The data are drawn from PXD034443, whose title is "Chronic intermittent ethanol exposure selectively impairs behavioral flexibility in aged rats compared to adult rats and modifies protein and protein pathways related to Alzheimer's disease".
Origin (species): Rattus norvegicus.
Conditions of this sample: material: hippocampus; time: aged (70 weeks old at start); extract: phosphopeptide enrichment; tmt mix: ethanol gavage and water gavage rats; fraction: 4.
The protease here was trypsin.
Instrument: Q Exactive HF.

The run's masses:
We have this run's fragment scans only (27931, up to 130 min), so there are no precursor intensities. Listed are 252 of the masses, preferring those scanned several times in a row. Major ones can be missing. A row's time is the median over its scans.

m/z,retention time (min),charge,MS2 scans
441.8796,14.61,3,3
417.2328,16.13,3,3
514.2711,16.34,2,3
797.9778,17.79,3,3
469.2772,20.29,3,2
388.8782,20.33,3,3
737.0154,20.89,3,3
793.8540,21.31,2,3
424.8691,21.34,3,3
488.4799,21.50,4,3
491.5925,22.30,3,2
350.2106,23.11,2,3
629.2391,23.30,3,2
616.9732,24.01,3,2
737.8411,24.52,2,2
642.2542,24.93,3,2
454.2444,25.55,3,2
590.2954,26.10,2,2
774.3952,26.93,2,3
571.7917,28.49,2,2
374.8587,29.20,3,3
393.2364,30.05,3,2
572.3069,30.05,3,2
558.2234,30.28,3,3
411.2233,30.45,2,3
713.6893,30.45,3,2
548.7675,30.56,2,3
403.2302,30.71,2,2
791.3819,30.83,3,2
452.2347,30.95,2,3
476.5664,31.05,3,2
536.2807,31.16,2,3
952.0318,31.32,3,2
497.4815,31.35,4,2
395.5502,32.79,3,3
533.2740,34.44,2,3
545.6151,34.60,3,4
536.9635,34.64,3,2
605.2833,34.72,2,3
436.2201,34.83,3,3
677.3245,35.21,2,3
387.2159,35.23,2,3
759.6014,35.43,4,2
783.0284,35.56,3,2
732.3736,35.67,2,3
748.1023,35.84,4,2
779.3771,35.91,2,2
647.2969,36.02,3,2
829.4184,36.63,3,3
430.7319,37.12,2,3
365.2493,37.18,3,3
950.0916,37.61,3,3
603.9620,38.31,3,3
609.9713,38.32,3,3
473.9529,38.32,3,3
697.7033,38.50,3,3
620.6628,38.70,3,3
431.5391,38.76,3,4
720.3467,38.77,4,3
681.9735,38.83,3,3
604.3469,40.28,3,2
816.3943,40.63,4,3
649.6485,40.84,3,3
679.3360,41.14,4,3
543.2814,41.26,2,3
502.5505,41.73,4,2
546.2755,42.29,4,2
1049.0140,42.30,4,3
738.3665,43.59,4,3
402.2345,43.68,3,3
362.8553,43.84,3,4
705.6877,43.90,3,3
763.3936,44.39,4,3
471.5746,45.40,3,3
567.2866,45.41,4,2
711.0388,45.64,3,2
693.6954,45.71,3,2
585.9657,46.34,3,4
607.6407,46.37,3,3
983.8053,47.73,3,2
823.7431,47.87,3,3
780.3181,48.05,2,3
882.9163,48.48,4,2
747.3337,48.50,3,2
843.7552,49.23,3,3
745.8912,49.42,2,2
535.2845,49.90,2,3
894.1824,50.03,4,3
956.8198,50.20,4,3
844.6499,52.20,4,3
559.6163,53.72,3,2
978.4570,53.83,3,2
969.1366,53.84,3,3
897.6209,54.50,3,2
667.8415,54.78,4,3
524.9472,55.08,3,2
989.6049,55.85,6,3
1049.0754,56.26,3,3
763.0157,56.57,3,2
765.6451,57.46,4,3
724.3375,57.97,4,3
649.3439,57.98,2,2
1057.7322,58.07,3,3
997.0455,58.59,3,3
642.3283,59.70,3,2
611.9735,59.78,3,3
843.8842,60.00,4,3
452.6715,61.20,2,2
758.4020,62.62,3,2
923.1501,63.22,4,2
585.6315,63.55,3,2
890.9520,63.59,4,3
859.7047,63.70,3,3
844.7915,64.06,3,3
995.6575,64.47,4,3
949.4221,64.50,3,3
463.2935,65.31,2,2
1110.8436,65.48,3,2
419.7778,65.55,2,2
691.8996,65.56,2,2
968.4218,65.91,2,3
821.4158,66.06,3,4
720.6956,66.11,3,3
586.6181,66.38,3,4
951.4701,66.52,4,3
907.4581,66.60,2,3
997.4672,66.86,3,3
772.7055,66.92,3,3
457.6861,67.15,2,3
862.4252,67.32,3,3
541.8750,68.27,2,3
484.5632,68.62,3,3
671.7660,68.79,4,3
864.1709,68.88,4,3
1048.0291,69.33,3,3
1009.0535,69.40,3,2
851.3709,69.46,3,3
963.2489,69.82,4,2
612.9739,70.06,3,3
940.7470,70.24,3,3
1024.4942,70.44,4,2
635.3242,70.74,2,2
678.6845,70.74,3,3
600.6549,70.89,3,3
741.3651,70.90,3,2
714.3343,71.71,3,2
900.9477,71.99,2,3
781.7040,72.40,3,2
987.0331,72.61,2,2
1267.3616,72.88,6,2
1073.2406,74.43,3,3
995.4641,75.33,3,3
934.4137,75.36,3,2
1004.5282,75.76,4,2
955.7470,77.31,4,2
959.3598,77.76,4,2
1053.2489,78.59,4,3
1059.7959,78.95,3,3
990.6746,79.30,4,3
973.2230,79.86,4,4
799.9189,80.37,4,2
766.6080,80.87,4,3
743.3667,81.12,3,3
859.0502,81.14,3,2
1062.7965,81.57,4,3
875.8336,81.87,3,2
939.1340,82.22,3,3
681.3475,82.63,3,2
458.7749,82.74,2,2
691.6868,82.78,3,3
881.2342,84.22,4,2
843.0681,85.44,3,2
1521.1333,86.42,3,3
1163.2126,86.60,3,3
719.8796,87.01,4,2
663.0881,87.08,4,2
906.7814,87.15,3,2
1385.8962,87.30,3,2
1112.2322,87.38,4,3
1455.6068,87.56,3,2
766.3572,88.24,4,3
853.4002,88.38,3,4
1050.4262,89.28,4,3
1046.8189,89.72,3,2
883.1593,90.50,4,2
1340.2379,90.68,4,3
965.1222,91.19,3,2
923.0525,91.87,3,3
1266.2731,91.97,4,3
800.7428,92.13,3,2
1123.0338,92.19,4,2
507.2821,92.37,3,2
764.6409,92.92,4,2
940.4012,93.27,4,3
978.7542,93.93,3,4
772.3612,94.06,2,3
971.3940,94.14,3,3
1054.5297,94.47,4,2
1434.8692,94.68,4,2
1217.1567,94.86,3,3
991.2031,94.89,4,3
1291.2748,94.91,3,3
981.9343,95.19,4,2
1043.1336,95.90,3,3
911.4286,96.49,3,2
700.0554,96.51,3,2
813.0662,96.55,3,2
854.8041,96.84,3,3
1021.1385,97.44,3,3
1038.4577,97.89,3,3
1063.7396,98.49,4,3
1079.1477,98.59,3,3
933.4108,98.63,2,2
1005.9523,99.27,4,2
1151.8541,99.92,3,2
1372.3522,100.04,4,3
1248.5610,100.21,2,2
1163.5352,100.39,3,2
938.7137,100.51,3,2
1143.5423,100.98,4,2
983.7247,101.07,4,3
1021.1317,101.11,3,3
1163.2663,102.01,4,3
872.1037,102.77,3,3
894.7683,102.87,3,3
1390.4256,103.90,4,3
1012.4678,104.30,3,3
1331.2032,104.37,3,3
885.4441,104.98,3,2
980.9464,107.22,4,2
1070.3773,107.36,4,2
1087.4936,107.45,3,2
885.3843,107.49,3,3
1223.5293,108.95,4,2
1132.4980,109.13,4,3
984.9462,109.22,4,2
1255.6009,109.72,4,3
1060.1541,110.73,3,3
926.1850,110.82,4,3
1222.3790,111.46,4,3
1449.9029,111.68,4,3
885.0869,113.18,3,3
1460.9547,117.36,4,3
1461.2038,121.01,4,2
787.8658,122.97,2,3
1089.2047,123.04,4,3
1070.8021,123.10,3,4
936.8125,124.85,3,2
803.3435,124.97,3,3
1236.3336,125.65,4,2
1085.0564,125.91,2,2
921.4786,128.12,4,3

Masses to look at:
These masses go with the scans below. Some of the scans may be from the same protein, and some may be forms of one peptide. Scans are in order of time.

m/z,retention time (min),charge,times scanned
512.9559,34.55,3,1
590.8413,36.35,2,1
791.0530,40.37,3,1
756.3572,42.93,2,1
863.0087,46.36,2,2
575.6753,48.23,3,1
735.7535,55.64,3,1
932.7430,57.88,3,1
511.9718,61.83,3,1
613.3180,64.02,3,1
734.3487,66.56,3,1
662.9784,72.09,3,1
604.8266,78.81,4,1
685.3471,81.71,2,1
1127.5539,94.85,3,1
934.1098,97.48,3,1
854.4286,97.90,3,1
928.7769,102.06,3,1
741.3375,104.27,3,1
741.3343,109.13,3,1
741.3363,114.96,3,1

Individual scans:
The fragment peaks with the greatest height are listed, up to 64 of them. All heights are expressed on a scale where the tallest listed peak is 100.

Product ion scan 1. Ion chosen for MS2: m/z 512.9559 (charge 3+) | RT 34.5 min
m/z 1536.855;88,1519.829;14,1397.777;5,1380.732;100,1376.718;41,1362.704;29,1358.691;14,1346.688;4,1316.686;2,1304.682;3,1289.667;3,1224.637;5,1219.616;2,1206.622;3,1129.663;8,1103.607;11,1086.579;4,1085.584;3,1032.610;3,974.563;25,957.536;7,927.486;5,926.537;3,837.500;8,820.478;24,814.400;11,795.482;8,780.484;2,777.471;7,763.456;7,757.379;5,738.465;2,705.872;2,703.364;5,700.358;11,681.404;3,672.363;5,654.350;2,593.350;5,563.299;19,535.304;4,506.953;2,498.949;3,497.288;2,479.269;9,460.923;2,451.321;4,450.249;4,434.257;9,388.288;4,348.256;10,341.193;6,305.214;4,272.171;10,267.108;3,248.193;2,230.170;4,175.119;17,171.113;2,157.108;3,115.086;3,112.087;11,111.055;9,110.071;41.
Best match: (+304.21)-EEHGGLIRS(-18.01)PR
Reliability: 0.90
Fragment matches: y1 175.119; y2 272.171; y3 341.193; y7 780.484; y8 837.500; y9 974.563; y10 1103.607; b1 434.257; b2 563.299; b3 700.358; b4 757.379; b5 814.400; b6 927.486; y1-H2O 157.108; y5-NH3 593.350; y7-NH3 763.456; y8-NH3 820.478; y9-NH3 957.536; y9-NH3^2 479.269; y10-NH3 1086.579; a2 535.304; a3 672.363; precursor-H2O^3 506.953; precursor 1536.855; imm(H) 110.071; imm(R-NH3) 112.087; whole tag 305.214

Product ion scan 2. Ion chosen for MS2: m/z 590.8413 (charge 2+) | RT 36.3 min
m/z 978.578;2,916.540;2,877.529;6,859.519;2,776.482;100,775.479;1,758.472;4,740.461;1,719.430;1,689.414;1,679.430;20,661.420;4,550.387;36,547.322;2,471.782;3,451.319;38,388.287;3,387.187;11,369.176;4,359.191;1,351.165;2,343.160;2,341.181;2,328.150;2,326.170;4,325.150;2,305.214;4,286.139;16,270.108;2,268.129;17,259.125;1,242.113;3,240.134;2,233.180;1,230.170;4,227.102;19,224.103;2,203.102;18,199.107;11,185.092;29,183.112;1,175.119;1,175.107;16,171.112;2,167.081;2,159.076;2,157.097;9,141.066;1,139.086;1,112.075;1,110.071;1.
Best match: TTTTPEVK(+304.21)
Reliability: 0.99
Fragment matches: y1 451.319; y2 550.387; y3 679.430; y4 776.482; y5 877.529; y6 978.578; b2 203.102; y3-H2O 661.420; y4-H2O 758.472; y5-H2O 859.519; b2-H2O 185.092; b3-H2O 286.139; b4-H2O 387.187; a2 175.107; TP-CO internal 171.112; TP internal 199.107; PE internal 227.102; PEV internal 326.170; TPE internal 328.150; whole tag 305.214

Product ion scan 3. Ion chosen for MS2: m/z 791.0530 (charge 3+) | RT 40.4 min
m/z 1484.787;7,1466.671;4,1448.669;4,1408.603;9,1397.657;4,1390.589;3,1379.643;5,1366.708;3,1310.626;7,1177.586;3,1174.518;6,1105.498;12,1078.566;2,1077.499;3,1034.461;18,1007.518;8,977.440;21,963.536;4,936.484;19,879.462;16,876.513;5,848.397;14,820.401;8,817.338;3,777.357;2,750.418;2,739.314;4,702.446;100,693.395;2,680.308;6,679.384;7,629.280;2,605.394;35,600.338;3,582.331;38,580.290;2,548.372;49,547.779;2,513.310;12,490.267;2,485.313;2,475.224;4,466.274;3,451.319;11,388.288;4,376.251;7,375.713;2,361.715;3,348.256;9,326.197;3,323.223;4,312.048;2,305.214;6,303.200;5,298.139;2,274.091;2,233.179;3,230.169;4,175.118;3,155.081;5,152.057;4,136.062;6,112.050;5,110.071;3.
Best match: (+304.21)-AHS(+79.97)PAEGASTDSSSPGPK(+304.21)
Reliability: 0.99
Fragment matches: y1 451.319; y2 548.372; y3 605.394; y3^2 303.200; y4 702.446; y6 876.513; y7 963.536; y8 1078.566; b1 376.251; b2 513.310; b3 680.308; b4 777.357; b5 848.397; b6 977.440; b7 1034.461; b8 1105.498; b11 1408.603; b3-H3PO4 582.331; b4-H3PO4 679.384; b5-H3PO4 750.418; b5-H3PO4^2 375.713; b6-H3PO4 879.462; b7-H3PO4 936.484; b8-H3PO4 1007.518; b9-H2O 1174.518; b9-H3PO4^2 547.779; b11-H3PO4 1310.626; b11-H2O 1390.589; b12-H3PO4 1397.657; b12-H2O^2 739.314; a1 348.256; a2 485.313; a5 820.401; a8 1077.499; PG internal 155.081; PAE internal 298.139; imm(H) 110.071; whole tag 305.214

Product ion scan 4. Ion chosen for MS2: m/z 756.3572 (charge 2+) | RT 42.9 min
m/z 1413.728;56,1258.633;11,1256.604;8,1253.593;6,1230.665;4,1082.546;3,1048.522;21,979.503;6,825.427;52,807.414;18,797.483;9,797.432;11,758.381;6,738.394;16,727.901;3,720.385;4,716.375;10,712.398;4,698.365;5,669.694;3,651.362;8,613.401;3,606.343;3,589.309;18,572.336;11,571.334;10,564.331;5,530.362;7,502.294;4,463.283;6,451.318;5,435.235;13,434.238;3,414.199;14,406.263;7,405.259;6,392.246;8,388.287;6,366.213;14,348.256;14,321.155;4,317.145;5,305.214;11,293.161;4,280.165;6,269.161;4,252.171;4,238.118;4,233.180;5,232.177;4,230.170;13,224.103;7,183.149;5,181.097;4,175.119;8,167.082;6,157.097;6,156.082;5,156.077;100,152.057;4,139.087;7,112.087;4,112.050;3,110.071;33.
Best match: (+304.21)-SATSSSPGS(+79.97)PLH
Reliability: 0.65
Not ruled out: (+304.21)-SATSSSPGS(+79.97)PIH - 0.30
Mass alone cannot separate the I and L versions.
Fragment matches (first sequence): y1 156.077; y2 269.161; y3 366.213; b1 392.246; b2 463.283; b3 564.331; b4 651.362; b5 738.394; b6 825.427; b8 979.503; y4-H3PO4 435.235; y6-H3PO4 589.309; b5-H2O 720.385; b6-H2O 807.414; b9-H3PO4 1048.522; a6 797.432; imm(H) 110.071; whole tag 305.214

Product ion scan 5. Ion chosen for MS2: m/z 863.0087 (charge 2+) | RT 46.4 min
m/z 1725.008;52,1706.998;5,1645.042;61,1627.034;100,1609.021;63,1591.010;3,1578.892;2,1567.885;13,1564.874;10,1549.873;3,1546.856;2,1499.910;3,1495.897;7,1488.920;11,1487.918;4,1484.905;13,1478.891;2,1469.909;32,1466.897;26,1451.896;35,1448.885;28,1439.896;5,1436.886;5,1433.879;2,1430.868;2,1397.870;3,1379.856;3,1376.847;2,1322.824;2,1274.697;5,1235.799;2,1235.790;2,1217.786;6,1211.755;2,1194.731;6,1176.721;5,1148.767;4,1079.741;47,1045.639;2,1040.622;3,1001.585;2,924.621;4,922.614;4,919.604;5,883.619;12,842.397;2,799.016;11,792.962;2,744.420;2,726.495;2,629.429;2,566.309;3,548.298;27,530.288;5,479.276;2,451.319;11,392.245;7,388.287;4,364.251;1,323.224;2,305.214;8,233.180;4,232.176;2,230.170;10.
Best match: (+304.21)-SSS(+79.97)PVK(+304.21)K(+304.21)
Reliability: 0.99
Fragment matches: y1 451.319; y2 883.619; y4 1079.741; b1 392.245; b2 479.276; b5 842.397; b6 1274.697; y5-H3PO4 1148.767; y6-H3PO4 1235.799; b3-H3PO4 548.298; b5-H3PO4 744.420; b6-H3PO4 1176.721; a1 364.251; precursor 1725.008; whole tag 305.214

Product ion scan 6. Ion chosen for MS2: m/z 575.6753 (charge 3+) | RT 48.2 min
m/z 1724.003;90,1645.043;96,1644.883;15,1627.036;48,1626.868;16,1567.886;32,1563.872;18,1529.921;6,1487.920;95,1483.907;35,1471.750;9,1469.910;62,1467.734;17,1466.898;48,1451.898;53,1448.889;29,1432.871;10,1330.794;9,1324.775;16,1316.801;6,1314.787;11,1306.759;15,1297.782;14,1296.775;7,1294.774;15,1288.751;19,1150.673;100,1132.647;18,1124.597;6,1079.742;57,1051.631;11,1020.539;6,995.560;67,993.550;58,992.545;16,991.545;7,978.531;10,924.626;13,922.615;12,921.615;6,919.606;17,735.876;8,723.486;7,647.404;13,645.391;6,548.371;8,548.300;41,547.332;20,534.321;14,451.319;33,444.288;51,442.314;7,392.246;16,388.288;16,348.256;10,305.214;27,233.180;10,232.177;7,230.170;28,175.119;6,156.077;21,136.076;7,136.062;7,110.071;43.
Same neutral mass as scan 5, in a different charge state, but 2 min later. Shared peaks include that scan's b1, y1 and y4.
Best match: (+304.21)-SSS(+79.97)PVK(+304.21)K(+304.21)
Reliability: 0.65
Not ruled out: (+304.21)-SS(+79.97)SPVK(+304.21)K(+304.21) - 0.25
The doubt is over which residue is modified.
Fragment matches (first sequence): y1 451.319; y2^2 442.314; y4 1079.742; b1 392.246; b3-H3PO4 548.300; whole tag 305.214

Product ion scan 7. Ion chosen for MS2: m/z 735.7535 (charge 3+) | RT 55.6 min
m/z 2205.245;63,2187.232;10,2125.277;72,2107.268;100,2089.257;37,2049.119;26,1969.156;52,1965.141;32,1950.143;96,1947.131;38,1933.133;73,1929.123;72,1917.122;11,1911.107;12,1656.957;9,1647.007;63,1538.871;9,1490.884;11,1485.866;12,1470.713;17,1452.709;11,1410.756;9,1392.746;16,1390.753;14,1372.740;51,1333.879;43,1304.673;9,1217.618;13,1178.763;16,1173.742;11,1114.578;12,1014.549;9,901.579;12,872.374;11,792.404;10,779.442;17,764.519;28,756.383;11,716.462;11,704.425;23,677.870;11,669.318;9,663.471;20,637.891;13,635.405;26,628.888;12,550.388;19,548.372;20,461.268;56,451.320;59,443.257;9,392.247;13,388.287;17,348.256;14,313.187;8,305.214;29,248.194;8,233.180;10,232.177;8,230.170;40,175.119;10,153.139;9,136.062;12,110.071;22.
Best match: (+304.21)-SS(+79.97)PTDK(+304.21)HTLVK(+304.21)
Reliability: 0.98
Fragment matches: y1 451.320; y2 550.388; y3 663.471; y4 764.519; y5 901.579; y6 1333.879; y9 1647.007; b1 392.247; b5 872.374; b6 1304.673; b2-H3PO4 461.268; b9-H3PO4^2 779.442; b10-H3PO4 1656.957; precursor 2205.245; imm(H) 110.071; whole tag 305.214

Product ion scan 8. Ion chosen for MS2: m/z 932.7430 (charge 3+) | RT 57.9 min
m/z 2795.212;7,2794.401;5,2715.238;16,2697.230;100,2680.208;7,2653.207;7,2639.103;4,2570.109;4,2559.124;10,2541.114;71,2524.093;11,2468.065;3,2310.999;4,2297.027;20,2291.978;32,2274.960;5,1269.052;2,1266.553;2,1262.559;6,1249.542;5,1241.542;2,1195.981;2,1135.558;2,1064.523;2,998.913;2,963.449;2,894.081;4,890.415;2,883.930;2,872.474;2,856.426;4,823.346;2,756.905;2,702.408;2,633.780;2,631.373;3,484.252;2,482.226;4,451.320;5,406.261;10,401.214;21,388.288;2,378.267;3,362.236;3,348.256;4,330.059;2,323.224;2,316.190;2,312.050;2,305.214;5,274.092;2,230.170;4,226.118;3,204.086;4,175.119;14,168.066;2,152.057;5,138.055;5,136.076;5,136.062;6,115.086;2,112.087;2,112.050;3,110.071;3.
Best match: (+304.21)-TPQASTYSYETSDRC(+57.02)YT(+79.97)PER
Reliability: 0.90
Fragment matches: y1 175.119; y3 401.214; y19^2 1195.981; b1 406.261; b3 631.373; b4 702.408; y4-H3PO4 484.252; y7-H3PO4 963.449; y7-H3PO4^2 482.226; y10-H3PO4 1266.553; y10-H3PO4^2 633.780; y13-H3PO4^2 823.346; y16-H3PO4^2 998.913; b6-H2O 872.474; b19-H3PO4^2 1262.559; a1 378.267; imm(R-NH3) 112.087; imm(Y) 136.076; whole tag 305.214

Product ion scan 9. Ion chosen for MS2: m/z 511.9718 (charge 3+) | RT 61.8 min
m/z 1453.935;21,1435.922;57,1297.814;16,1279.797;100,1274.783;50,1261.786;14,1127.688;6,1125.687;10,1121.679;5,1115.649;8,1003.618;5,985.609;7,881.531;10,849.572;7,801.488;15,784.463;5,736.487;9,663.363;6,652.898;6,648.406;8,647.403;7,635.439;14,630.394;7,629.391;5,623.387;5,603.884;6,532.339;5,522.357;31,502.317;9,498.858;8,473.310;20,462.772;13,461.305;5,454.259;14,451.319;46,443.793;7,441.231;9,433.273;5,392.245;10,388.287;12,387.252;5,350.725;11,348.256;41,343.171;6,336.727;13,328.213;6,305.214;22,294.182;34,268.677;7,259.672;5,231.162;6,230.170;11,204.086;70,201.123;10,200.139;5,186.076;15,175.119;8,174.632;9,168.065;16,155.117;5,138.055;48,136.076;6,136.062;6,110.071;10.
Best match: (+304.21)-RGS(+79.97)LTIAK(+304.21)
Reliability: 0.99
Fragment matches: y1 451.319; y2 522.357; y3 635.439; y4 736.487; y5 849.572; b1^2 231.162; b2^2 259.672; b3^2 343.171; b3-H3PO4^2 294.182; b4-H3PO4^2 350.725; b5-H3PO4 801.488; b5-H2O^2 441.231; b7-H3PO4 985.609; whole tag 305.214

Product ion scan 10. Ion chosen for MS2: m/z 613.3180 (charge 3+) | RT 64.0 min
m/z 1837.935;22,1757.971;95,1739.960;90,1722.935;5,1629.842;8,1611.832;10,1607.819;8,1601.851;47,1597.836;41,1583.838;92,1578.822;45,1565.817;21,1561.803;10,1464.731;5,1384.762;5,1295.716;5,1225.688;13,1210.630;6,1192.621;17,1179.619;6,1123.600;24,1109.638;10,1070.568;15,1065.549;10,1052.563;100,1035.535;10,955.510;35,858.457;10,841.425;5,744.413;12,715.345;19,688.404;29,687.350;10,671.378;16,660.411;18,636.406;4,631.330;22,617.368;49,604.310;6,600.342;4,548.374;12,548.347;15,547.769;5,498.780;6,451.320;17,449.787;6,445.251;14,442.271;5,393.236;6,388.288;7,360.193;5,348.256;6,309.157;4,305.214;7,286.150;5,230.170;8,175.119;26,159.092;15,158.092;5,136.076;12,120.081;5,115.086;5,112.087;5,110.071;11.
Best match: (+304.21)-SRS(+79.97)APPNLWAAQR
Reliability: 0.85
Not ruled out: (+304.21)-S(+79.97)RSAPPNLWAAQR - 0.10
The doubt is over which residue is modified.
Fragment matches (first sequence): y1 175.119; y4 445.251; y5 631.330; y6 744.413; y7 858.457; y8 955.510; y9 1052.563; y10 1123.600; b2 548.347; b3 715.345; b7^2 547.769; b8^2 604.310; b10 1464.731; y1-NH3 158.092; y2-NH3 286.150; y7-NH3 841.425; y9-NH3 1035.535; y11-H3PO4 1192.621; b3-H3PO4 617.368; b4-H3PO4 688.404; b5-H3PO4^2 393.236; b7-H3PO4^2 498.780; b8-H3PO4 1109.638; b9-H3PO4 1295.716; a3 687.350; precursor 1837.935; PPN internal 309.157; imm(R-NH3) 112.087; imm(W) 159.092; whole tag 305.214

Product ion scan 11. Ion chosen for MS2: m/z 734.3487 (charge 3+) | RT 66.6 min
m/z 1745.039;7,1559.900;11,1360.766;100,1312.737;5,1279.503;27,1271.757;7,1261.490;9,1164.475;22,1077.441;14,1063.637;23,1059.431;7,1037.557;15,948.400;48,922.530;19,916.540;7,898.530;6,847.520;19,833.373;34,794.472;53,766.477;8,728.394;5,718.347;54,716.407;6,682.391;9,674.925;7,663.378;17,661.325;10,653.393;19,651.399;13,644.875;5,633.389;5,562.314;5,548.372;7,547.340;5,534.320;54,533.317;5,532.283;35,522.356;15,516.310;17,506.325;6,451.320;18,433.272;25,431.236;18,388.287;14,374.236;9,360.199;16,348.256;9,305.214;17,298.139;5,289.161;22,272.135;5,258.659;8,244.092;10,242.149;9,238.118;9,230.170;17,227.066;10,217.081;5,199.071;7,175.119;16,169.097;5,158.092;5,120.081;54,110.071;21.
Best match: (+304.21)-QTFLQDSEDDGETAAGGR
Reliability: 0.99
Fragment matches: y1 175.119; y3 289.161; y4 360.199; y5 431.236; y6 532.283; y7 661.325; y8 718.347; y9 833.373; y10 948.400; y11 1077.441; y12 1164.475; y13 1279.503; b1 433.272; b2 534.320; b4 794.472; b5 922.530; b6 1037.557; y1-NH3 158.092; y3-NH3 272.135; y11-H2O 1059.431; y13-H2O 1261.490; b2-H2O 516.310; b3-H2O 663.378; a2 506.325; a3 653.393; a4 766.477; SE-H2O internal 199.071; SE internal 217.081; LQ internal 242.149; QD internal 244.092; imm(F) 120.081; whole tag 305.214

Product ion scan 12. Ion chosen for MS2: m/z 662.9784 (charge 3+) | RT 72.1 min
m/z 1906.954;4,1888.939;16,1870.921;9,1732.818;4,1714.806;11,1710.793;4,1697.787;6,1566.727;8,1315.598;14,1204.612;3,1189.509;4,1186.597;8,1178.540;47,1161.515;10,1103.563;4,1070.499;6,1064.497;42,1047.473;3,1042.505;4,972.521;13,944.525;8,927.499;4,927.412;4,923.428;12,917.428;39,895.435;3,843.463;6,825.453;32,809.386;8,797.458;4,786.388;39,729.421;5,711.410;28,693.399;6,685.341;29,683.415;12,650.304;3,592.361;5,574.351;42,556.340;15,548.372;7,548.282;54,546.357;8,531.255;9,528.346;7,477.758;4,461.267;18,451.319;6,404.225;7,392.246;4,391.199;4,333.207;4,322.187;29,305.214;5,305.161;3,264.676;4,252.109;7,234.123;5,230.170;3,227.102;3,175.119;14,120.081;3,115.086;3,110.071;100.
Best match: (+304.21)-SS(+79.97)IHNFMTHPEFR
Reliability: 0.95
Fragment matches: y1 175.119; y2 322.187; y4 548.282; y5 685.341; y6 786.388; y7 917.428; y8 1064.497; y9 1178.540; y10 1315.598; b1 392.246; b4 809.386; b5 923.428; b6 1070.499; y2-NH3 305.161; y8-NH3 1047.473; y9-NH3 1161.515; b2-H3PO4 461.267; b3-H3PO4 574.351; b4-H3PO4 711.410; b5-H3PO4 825.453; b6-H3PO4 972.521; b7-H3PO4 1103.563; b8-H3PO4 1204.612; a5 895.435; a6 1042.505; PE internal 227.102; HN internal 252.109; imm(H) 110.071; imm(F) 120.081; whole tag 305.214

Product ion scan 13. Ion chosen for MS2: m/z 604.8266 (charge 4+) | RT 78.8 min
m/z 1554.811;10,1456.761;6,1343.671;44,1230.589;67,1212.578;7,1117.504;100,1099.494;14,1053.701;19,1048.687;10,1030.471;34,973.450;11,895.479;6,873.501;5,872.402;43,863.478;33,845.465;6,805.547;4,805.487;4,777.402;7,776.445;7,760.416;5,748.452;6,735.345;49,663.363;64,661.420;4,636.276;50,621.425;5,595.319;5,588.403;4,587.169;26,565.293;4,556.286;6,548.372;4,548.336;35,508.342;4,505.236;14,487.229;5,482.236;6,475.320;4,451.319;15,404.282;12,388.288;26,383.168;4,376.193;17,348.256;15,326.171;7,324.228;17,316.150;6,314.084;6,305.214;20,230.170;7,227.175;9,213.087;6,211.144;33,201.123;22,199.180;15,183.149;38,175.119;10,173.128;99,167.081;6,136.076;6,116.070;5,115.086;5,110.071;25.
Best match: SLDK(+304.21)DPLLLSGTHVMEGSGR
Reliability: 0.99
Fragment matches: y1 175.119; y4 376.193; y5 505.236; y6 636.276; y7 735.345; y8 872.402; y9 973.450; y9^2 487.229; y10 1030.471; y11 1117.504; y12 1230.589; y13 1343.671; y14 1456.761; y15^2 777.402; b2 201.123; b3 316.150; b4 748.452; b5 863.478; y11-H2O 1099.494; y12-H2O 1212.578; b5-H2O 845.465; a2 173.128; PL-CO internal 183.149; LL-CO internal 199.180; PL internal 211.144; DP internal 213.087; LL internal 227.175; PLL internal 324.228; DPL internal 326.171; SGTH internal 383.168; DK(+304.21) internal 548.336; LDK(+304.21) internal 661.420; DK(+304.21)D internal 663.363; DK(+304.21)DP internal 760.416; LDK(+304.21)D internal 776.445; imm(H) 110.071; whole tag 305.214

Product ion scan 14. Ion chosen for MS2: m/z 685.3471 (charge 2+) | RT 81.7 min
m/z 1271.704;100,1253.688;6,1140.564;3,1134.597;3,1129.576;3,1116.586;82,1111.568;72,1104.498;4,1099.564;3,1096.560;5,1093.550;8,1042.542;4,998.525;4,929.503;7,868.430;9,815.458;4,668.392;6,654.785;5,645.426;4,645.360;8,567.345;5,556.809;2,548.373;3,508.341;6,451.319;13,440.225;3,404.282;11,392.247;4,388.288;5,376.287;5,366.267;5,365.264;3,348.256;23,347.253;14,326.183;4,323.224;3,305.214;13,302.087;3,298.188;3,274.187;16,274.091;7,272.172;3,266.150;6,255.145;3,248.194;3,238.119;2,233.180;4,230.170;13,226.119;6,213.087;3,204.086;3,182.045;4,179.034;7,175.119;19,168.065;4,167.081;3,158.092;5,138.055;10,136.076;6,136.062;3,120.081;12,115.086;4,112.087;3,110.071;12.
Best match: (+304.21)-VYTFNS(+79.97)VR
Reliability: 0.99
Fragment matches: y1 175.119; y2 274.187; b1 404.282; b2 567.345; b3 668.392; b4 815.458; b5 929.503; y1-NH3 158.092; y7-H3PO4 868.430; b6-H3PO4 998.525; a1 376.287; imm(R-NH3) 112.087; imm(F) 120.081; imm(Y) 136.076; whole tag 305.214

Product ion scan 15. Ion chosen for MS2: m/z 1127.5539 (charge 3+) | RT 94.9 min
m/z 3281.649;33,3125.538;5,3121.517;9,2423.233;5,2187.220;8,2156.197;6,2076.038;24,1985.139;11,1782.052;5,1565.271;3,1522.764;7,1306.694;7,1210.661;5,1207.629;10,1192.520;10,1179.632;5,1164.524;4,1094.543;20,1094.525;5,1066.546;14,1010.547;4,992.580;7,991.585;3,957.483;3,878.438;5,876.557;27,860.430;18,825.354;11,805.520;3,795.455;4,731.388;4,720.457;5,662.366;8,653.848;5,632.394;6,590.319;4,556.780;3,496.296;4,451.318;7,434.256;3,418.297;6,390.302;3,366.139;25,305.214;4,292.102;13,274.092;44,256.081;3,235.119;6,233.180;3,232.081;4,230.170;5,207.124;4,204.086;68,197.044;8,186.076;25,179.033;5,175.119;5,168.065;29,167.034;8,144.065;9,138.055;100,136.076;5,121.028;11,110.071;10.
Best match: (+304.21)-IEDS(+79.97)EPHIPLIDDTDAEDDAPTK(+304.21)R
Reliability: 0.99
Fragment matches: y1 175.119; y4 805.520; y5 876.557; y6 991.585; y6^2 496.296; y9 1306.694; y9^2 653.848; y11 1522.764; y16 2076.038; y19 2423.233; b1 418.297; b3 662.366; b7 1192.520; b4-H3PO4 731.388; b5-H3PO4 860.430; b6-H3PO4 957.483; b7-H3PO4 1094.543; b8-H3PO4 1207.629; a1 390.302; a7 1164.524; imm(H) 110.071; whole tag 305.214

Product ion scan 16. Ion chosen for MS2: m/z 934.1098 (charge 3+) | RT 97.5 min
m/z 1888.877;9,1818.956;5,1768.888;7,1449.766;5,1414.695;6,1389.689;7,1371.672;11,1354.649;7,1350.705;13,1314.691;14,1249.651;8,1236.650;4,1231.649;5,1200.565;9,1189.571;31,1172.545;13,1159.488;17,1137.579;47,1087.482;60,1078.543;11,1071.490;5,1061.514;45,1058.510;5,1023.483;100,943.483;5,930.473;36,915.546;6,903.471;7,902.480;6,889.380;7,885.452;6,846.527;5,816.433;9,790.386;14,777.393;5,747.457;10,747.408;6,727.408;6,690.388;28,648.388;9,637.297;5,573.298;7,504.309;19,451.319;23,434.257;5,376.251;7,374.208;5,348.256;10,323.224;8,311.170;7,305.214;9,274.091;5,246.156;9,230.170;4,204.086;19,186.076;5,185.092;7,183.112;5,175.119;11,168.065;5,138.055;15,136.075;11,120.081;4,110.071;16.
Best match: (+304.21)-AQWGS(+79.97)NMQVTLIPTHDSEVM(+15.99)R
Reliability: 0.99
Fragment matches: y1 175.119; y5 637.297; y7 889.380; y9 1087.482; y10 1200.565; y12 1414.695; b1 376.251; b2 504.309; b3 690.388; b4 747.408; b7 1159.488; y5-CH4SO 573.298; y9-CH4SO 1023.483; y11-CH4SO 1249.651; y12-CH4SO 1350.705; y13-CH4SO 1449.766; b5-H3PO4 816.433; b6-H3PO4 930.473; b7-H3PO4 1061.514; b8-H3PO4 1189.571; b10-H3PO4 1389.689; a1 348.256; imm(H) 110.071; whole tag 305.214

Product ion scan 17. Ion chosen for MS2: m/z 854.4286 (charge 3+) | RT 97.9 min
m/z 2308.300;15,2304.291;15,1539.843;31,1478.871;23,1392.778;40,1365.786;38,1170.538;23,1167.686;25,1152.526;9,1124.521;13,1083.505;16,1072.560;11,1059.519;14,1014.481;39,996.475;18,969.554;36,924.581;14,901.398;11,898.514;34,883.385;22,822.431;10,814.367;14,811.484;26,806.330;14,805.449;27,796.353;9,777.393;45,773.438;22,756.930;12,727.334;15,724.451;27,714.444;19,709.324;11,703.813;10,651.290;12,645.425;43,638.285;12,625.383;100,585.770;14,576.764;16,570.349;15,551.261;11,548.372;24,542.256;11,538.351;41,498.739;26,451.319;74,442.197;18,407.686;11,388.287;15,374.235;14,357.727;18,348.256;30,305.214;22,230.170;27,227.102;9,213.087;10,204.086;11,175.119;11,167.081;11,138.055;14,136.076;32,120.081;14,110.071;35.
Best match: (+304.21)-S(+79.97)PSASSLSSMSSVASSVSSK(+304.21)
Reliability: 0.99
Fragment matches: y1 451.319; y2 538.351; y3 625.383; y4 724.451; y5 811.484; y6 898.514; y7 969.554; b4 727.334; b5 814.367; b6 901.398; b7 1014.481; y14-NH3^2 822.431; b3-H2O 638.285; b4-H2O 709.324; b5-H2O 796.353; b6-H2O 883.385; b7-H2O 996.475; b8-H2O 1083.505; b9-H2O 1170.538; whole tag 305.214

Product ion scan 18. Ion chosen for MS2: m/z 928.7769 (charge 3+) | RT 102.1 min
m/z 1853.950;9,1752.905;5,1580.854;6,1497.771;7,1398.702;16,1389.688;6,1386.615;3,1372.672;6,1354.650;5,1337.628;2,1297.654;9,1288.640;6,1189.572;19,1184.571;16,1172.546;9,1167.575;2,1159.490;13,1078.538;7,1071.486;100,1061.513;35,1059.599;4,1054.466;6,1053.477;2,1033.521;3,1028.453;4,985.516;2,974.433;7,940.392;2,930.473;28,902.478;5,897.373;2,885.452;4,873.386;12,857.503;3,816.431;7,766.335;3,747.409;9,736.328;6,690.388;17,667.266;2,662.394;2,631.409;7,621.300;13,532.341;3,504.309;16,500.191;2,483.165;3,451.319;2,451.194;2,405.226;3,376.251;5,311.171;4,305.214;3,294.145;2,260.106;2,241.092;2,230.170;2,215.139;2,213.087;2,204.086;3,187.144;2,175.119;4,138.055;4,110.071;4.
Relative to scan 16, the neutral mass is about 16.00 Da lighter. The peaks in common include scan 16's b1, b2, b3, b4, b7 and y1. Shifted by that mass: that scan's y5 to 621.300, y7 to 873.386, y9 to 1071.486, y10 to 1184.571, y12 to 1398.702.
Best match: (+304.21)-AQWGS(+79.97)NMQVTLIPTHDSEVMR
Reliability: 0.99
Fragment matches: y1 175.119; y3 405.226; y5 621.300; y6 736.328; y7 873.386; y8 974.433; y9 1071.486; y10 1184.571; y11 1297.654; y12 1398.702; y13 1497.771; b1 376.251; b2 504.309; b3 690.388; b4 747.409; b6 1028.453; b7 1159.490; b9 1386.615; y9-H2O 1053.477; y9-NH3 1054.466; b5-H3PO4 816.431; b5-NH3 897.373; b6-H3PO4 930.473; b7-H3PO4 1061.513; b8-H3PO4 1189.572; b9-H3PO4 1288.640; b10-H3PO4 1389.688; b16-H3PO4^2 1033.521; a3 662.394; TL-CO internal 187.144; TL internal 215.139; MQ internal 260.106; PTHD internal 451.194; PTHDSE internal 667.266; imm(H) 110.071; whole tag 305.214

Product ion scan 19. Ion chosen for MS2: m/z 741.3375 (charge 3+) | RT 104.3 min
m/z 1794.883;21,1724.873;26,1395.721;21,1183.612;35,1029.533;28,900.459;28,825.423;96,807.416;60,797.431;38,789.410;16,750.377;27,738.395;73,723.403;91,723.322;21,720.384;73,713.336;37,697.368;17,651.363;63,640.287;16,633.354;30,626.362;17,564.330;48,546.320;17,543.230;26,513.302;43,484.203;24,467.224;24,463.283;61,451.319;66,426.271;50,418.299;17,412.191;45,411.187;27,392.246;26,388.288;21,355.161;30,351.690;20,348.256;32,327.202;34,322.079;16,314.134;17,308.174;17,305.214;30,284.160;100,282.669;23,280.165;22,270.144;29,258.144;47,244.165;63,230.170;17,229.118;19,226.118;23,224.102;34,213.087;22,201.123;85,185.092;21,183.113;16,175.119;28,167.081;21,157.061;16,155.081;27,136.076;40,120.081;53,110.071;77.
Best match: (+304.21)-SATSSSPGS(+79.97)PIHSLETS(+79.97)L
Reliability: 0.65
Not ruled out: (+304.21)-SATSSSPGS(+79.97)PIHS(+79.97)LETSL - 0.10; (+304.21)-SATSSSPGS(+79.97)PIHSLET(+79.97)SL - 0.05; (+304.21)-SATSSSPGS(+79.97)PLHSLET(+79.97)SL - 0.05
Fragment matches (first sequence): b1 392.246; b2 463.283; b3 564.330; b4 651.363; b5 738.395; b6 825.423; y2-H3PO4 201.123; b3-H2O 546.320; b4-H2O 633.354; b5-H2O 720.384; b6-H2O 807.416; b12-H3PO4 1395.721; b15-H3PO4 1724.873; a6 797.431; PGS(+79.97) internal 322.079; HSLE internal 467.224; imm(H) 110.071; whole tag 305.214

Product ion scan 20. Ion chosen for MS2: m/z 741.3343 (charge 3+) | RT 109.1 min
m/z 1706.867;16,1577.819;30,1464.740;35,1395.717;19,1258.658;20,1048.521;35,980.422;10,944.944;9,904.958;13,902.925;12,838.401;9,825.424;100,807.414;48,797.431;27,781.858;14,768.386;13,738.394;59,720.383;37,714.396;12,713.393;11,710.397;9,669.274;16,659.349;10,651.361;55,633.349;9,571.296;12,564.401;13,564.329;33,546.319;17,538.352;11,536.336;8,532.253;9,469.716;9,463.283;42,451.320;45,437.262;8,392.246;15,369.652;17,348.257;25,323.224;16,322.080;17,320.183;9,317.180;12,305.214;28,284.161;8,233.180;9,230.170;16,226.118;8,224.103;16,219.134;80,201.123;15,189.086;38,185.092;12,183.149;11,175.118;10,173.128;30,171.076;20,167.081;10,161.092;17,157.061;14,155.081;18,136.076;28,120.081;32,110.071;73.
Best match: (+304.21)-SATSSSPGS(+79.97)PIHS(+79.97)LETSL
Reliability: 0.50
Not ruled out: (+304.21)-SATSSSPGS(+79.97)PLHS(+79.97)LETSL - 0.50
Mass alone cannot separate the I and L versions.
Fragment matches (first sequence): y2 219.134; y3 320.183; b1 392.246; b2 463.283; b3 564.329; b4 651.361; b5 738.394; b6 825.424; y2-H2O 201.123; y7-H3PO4 768.386; b3-H2O 546.319; b4-H2O 633.349; b5-H2O 720.383; b6-H2O 807.414; b9-H3PO4 1048.521; b11-H3PO4 1258.658; b12-H3PO4 1395.717; b13-H3PO4^2 781.858; b14-H3PO4^2 838.401; b15-H3PO4^2 902.925; a3 536.336; a5 710.397; a6 797.431; PG internal 155.081; TS-CO internal 161.092; SP-H2O internal 167.081; TS-H2O internal 171.076; SP internal 185.092; TS internal 189.086; PGS(+79.97) internal 322.080; PGS(+79.97)PIH internal 669.274; imm(H) 110.071; whole tag 305.214

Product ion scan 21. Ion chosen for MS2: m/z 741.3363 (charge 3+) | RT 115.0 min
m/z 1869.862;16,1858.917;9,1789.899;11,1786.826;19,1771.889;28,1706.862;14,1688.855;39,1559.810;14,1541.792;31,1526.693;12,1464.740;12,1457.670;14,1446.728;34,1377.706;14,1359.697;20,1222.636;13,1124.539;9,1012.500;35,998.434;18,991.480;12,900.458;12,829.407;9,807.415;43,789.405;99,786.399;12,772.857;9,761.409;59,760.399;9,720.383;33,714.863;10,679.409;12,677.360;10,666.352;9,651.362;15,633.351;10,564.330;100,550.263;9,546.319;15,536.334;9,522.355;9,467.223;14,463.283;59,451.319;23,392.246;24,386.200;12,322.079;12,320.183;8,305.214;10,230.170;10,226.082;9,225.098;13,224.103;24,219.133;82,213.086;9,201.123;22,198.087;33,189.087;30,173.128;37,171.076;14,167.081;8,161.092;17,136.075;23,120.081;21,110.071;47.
Best match: (+304.21)-SATSSS(+79.97)PGS(+79.97)PIHSLETSL
Reliability: 0.55
Not ruled out: (+304.21)-SATSS(+79.97)SPGS(+79.97)PIHSLETSL - 0.35
The doubt is over which residue is modified.
Fragment matches (first sequence): y2 219.133; y3 320.183; y7 786.399; b1 392.246; b2 463.283; b3 564.330; b4 651.362; y2-H2O 201.123; b3-H2O 546.319; b4-H2O 633.351; b5-H2O 720.383; b6-H3PO4 807.415; a3 536.334; S(+79.97)PG internal 322.079; HSLE internal 467.223; PIHSLE internal 677.360; imm(H) 110.071; whole tag 305.214

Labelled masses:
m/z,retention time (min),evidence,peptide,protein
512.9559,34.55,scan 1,(+304.21)-EEHGGLIRS(-18.01)PR,U2af2
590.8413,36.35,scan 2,TTTTPEVK(+304.21),Map1b
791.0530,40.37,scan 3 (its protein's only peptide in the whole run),(+304.21)-AHS(+79.97)PAEGASTDSSSPGPK(+304.21),Flcn (rests on one peptide)
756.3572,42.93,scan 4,(+304.21)-SATSSSPGS(+79.97)PLH (I or L uncertain),Atp2b1 (or a close relative)
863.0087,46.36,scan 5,(+304.21)-SSS(+79.97)PVK(+304.21)K(+304.21),Map1b (or a close relative)
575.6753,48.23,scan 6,(+304.21)-SSS(+79.97)PVK(+304.21)K(+304.21) (site uncertain),Map1b (or a close relative)
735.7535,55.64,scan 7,(+304.21)-SS(+79.97)PTDK(+304.21)HTLVK(+304.21),Atp2b1 (or a close relative)
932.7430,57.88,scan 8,(+304.21)-TPQASTYSYETSDRC(+57.02)YT(+79.97)PER,Map1b
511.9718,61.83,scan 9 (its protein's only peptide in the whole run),(+304.21)-RGS(+79.97)LTIAK(+304.21),Zc3h7b (rests on one peptide)
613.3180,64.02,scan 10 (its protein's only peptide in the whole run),(+304.21)-SRS(+79.97)APPNLWAAQR (site uncertain),Bad (rests on one peptide)
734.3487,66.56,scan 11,(+304.21)-QTFLQDSEDDGETAAGGR,Impact
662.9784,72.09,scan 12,(+304.21)-SS(+79.97)IHNFMTHPEFR,Atp2b1
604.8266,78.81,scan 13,SLDK(+304.21)DPLLLSGTHVMEGSGR,Atp2b1
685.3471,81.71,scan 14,(+304.21)-VYTFNS(+79.97)VR,Atp2b1 (or a close relative)
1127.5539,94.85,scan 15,(+304.21)-IEDS(+79.97)EPHIPLIDDTDAEDDAPTK(+304.21)R,a variant or close relative of Atp2b1
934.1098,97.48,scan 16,(+304.21)-AQWGS(+79.97)NMQVTLIPTHDSEVM(+15.99)R,Map1b
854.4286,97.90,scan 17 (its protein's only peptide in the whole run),(+304.21)-S(+79.97)PSASSLSSMSSVASSVSSK(+304.21),Clip1 (rests on one peptide)
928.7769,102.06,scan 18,(+304.21)-AQWGS(+79.97)NMQVTLIPTHDSEVMR,Map1b
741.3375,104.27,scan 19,(+304.21)-SATSSSPGS(+79.97)PIHSLETS(+79.97)L (site uncertain),Atp2b1 (or a close relative)
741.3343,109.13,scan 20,(+304.21)-SATSSSPGS(+79.97)PIHS(+79.97)LETSL (I or L uncertain),Atp2b1 (or a close relative)
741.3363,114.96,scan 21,(+304.21)-SATSSS(+79.97)PGS(+79.97)PIHSLETSL (site uncertain),Atp2b1 (or a close relative)

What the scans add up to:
- Scans 2, 5, 6, 8, 16 and 18: 4 peptides of Microtubule-associated protein 1B (Map1b, P15205). These scans cover residues 2044-2063, 2247-2253, 2295-2302 and 2403-2423 of its 2461 residues. 1 of the peptides could also come from a close relative.
- Scans 4, 7, 12, 13, 14, 15, 19, 20 and 21: 7 peptides of Plasma membrane calcium-transporting ATPase 1 (Atp2b1, P11505) or of its close relatives.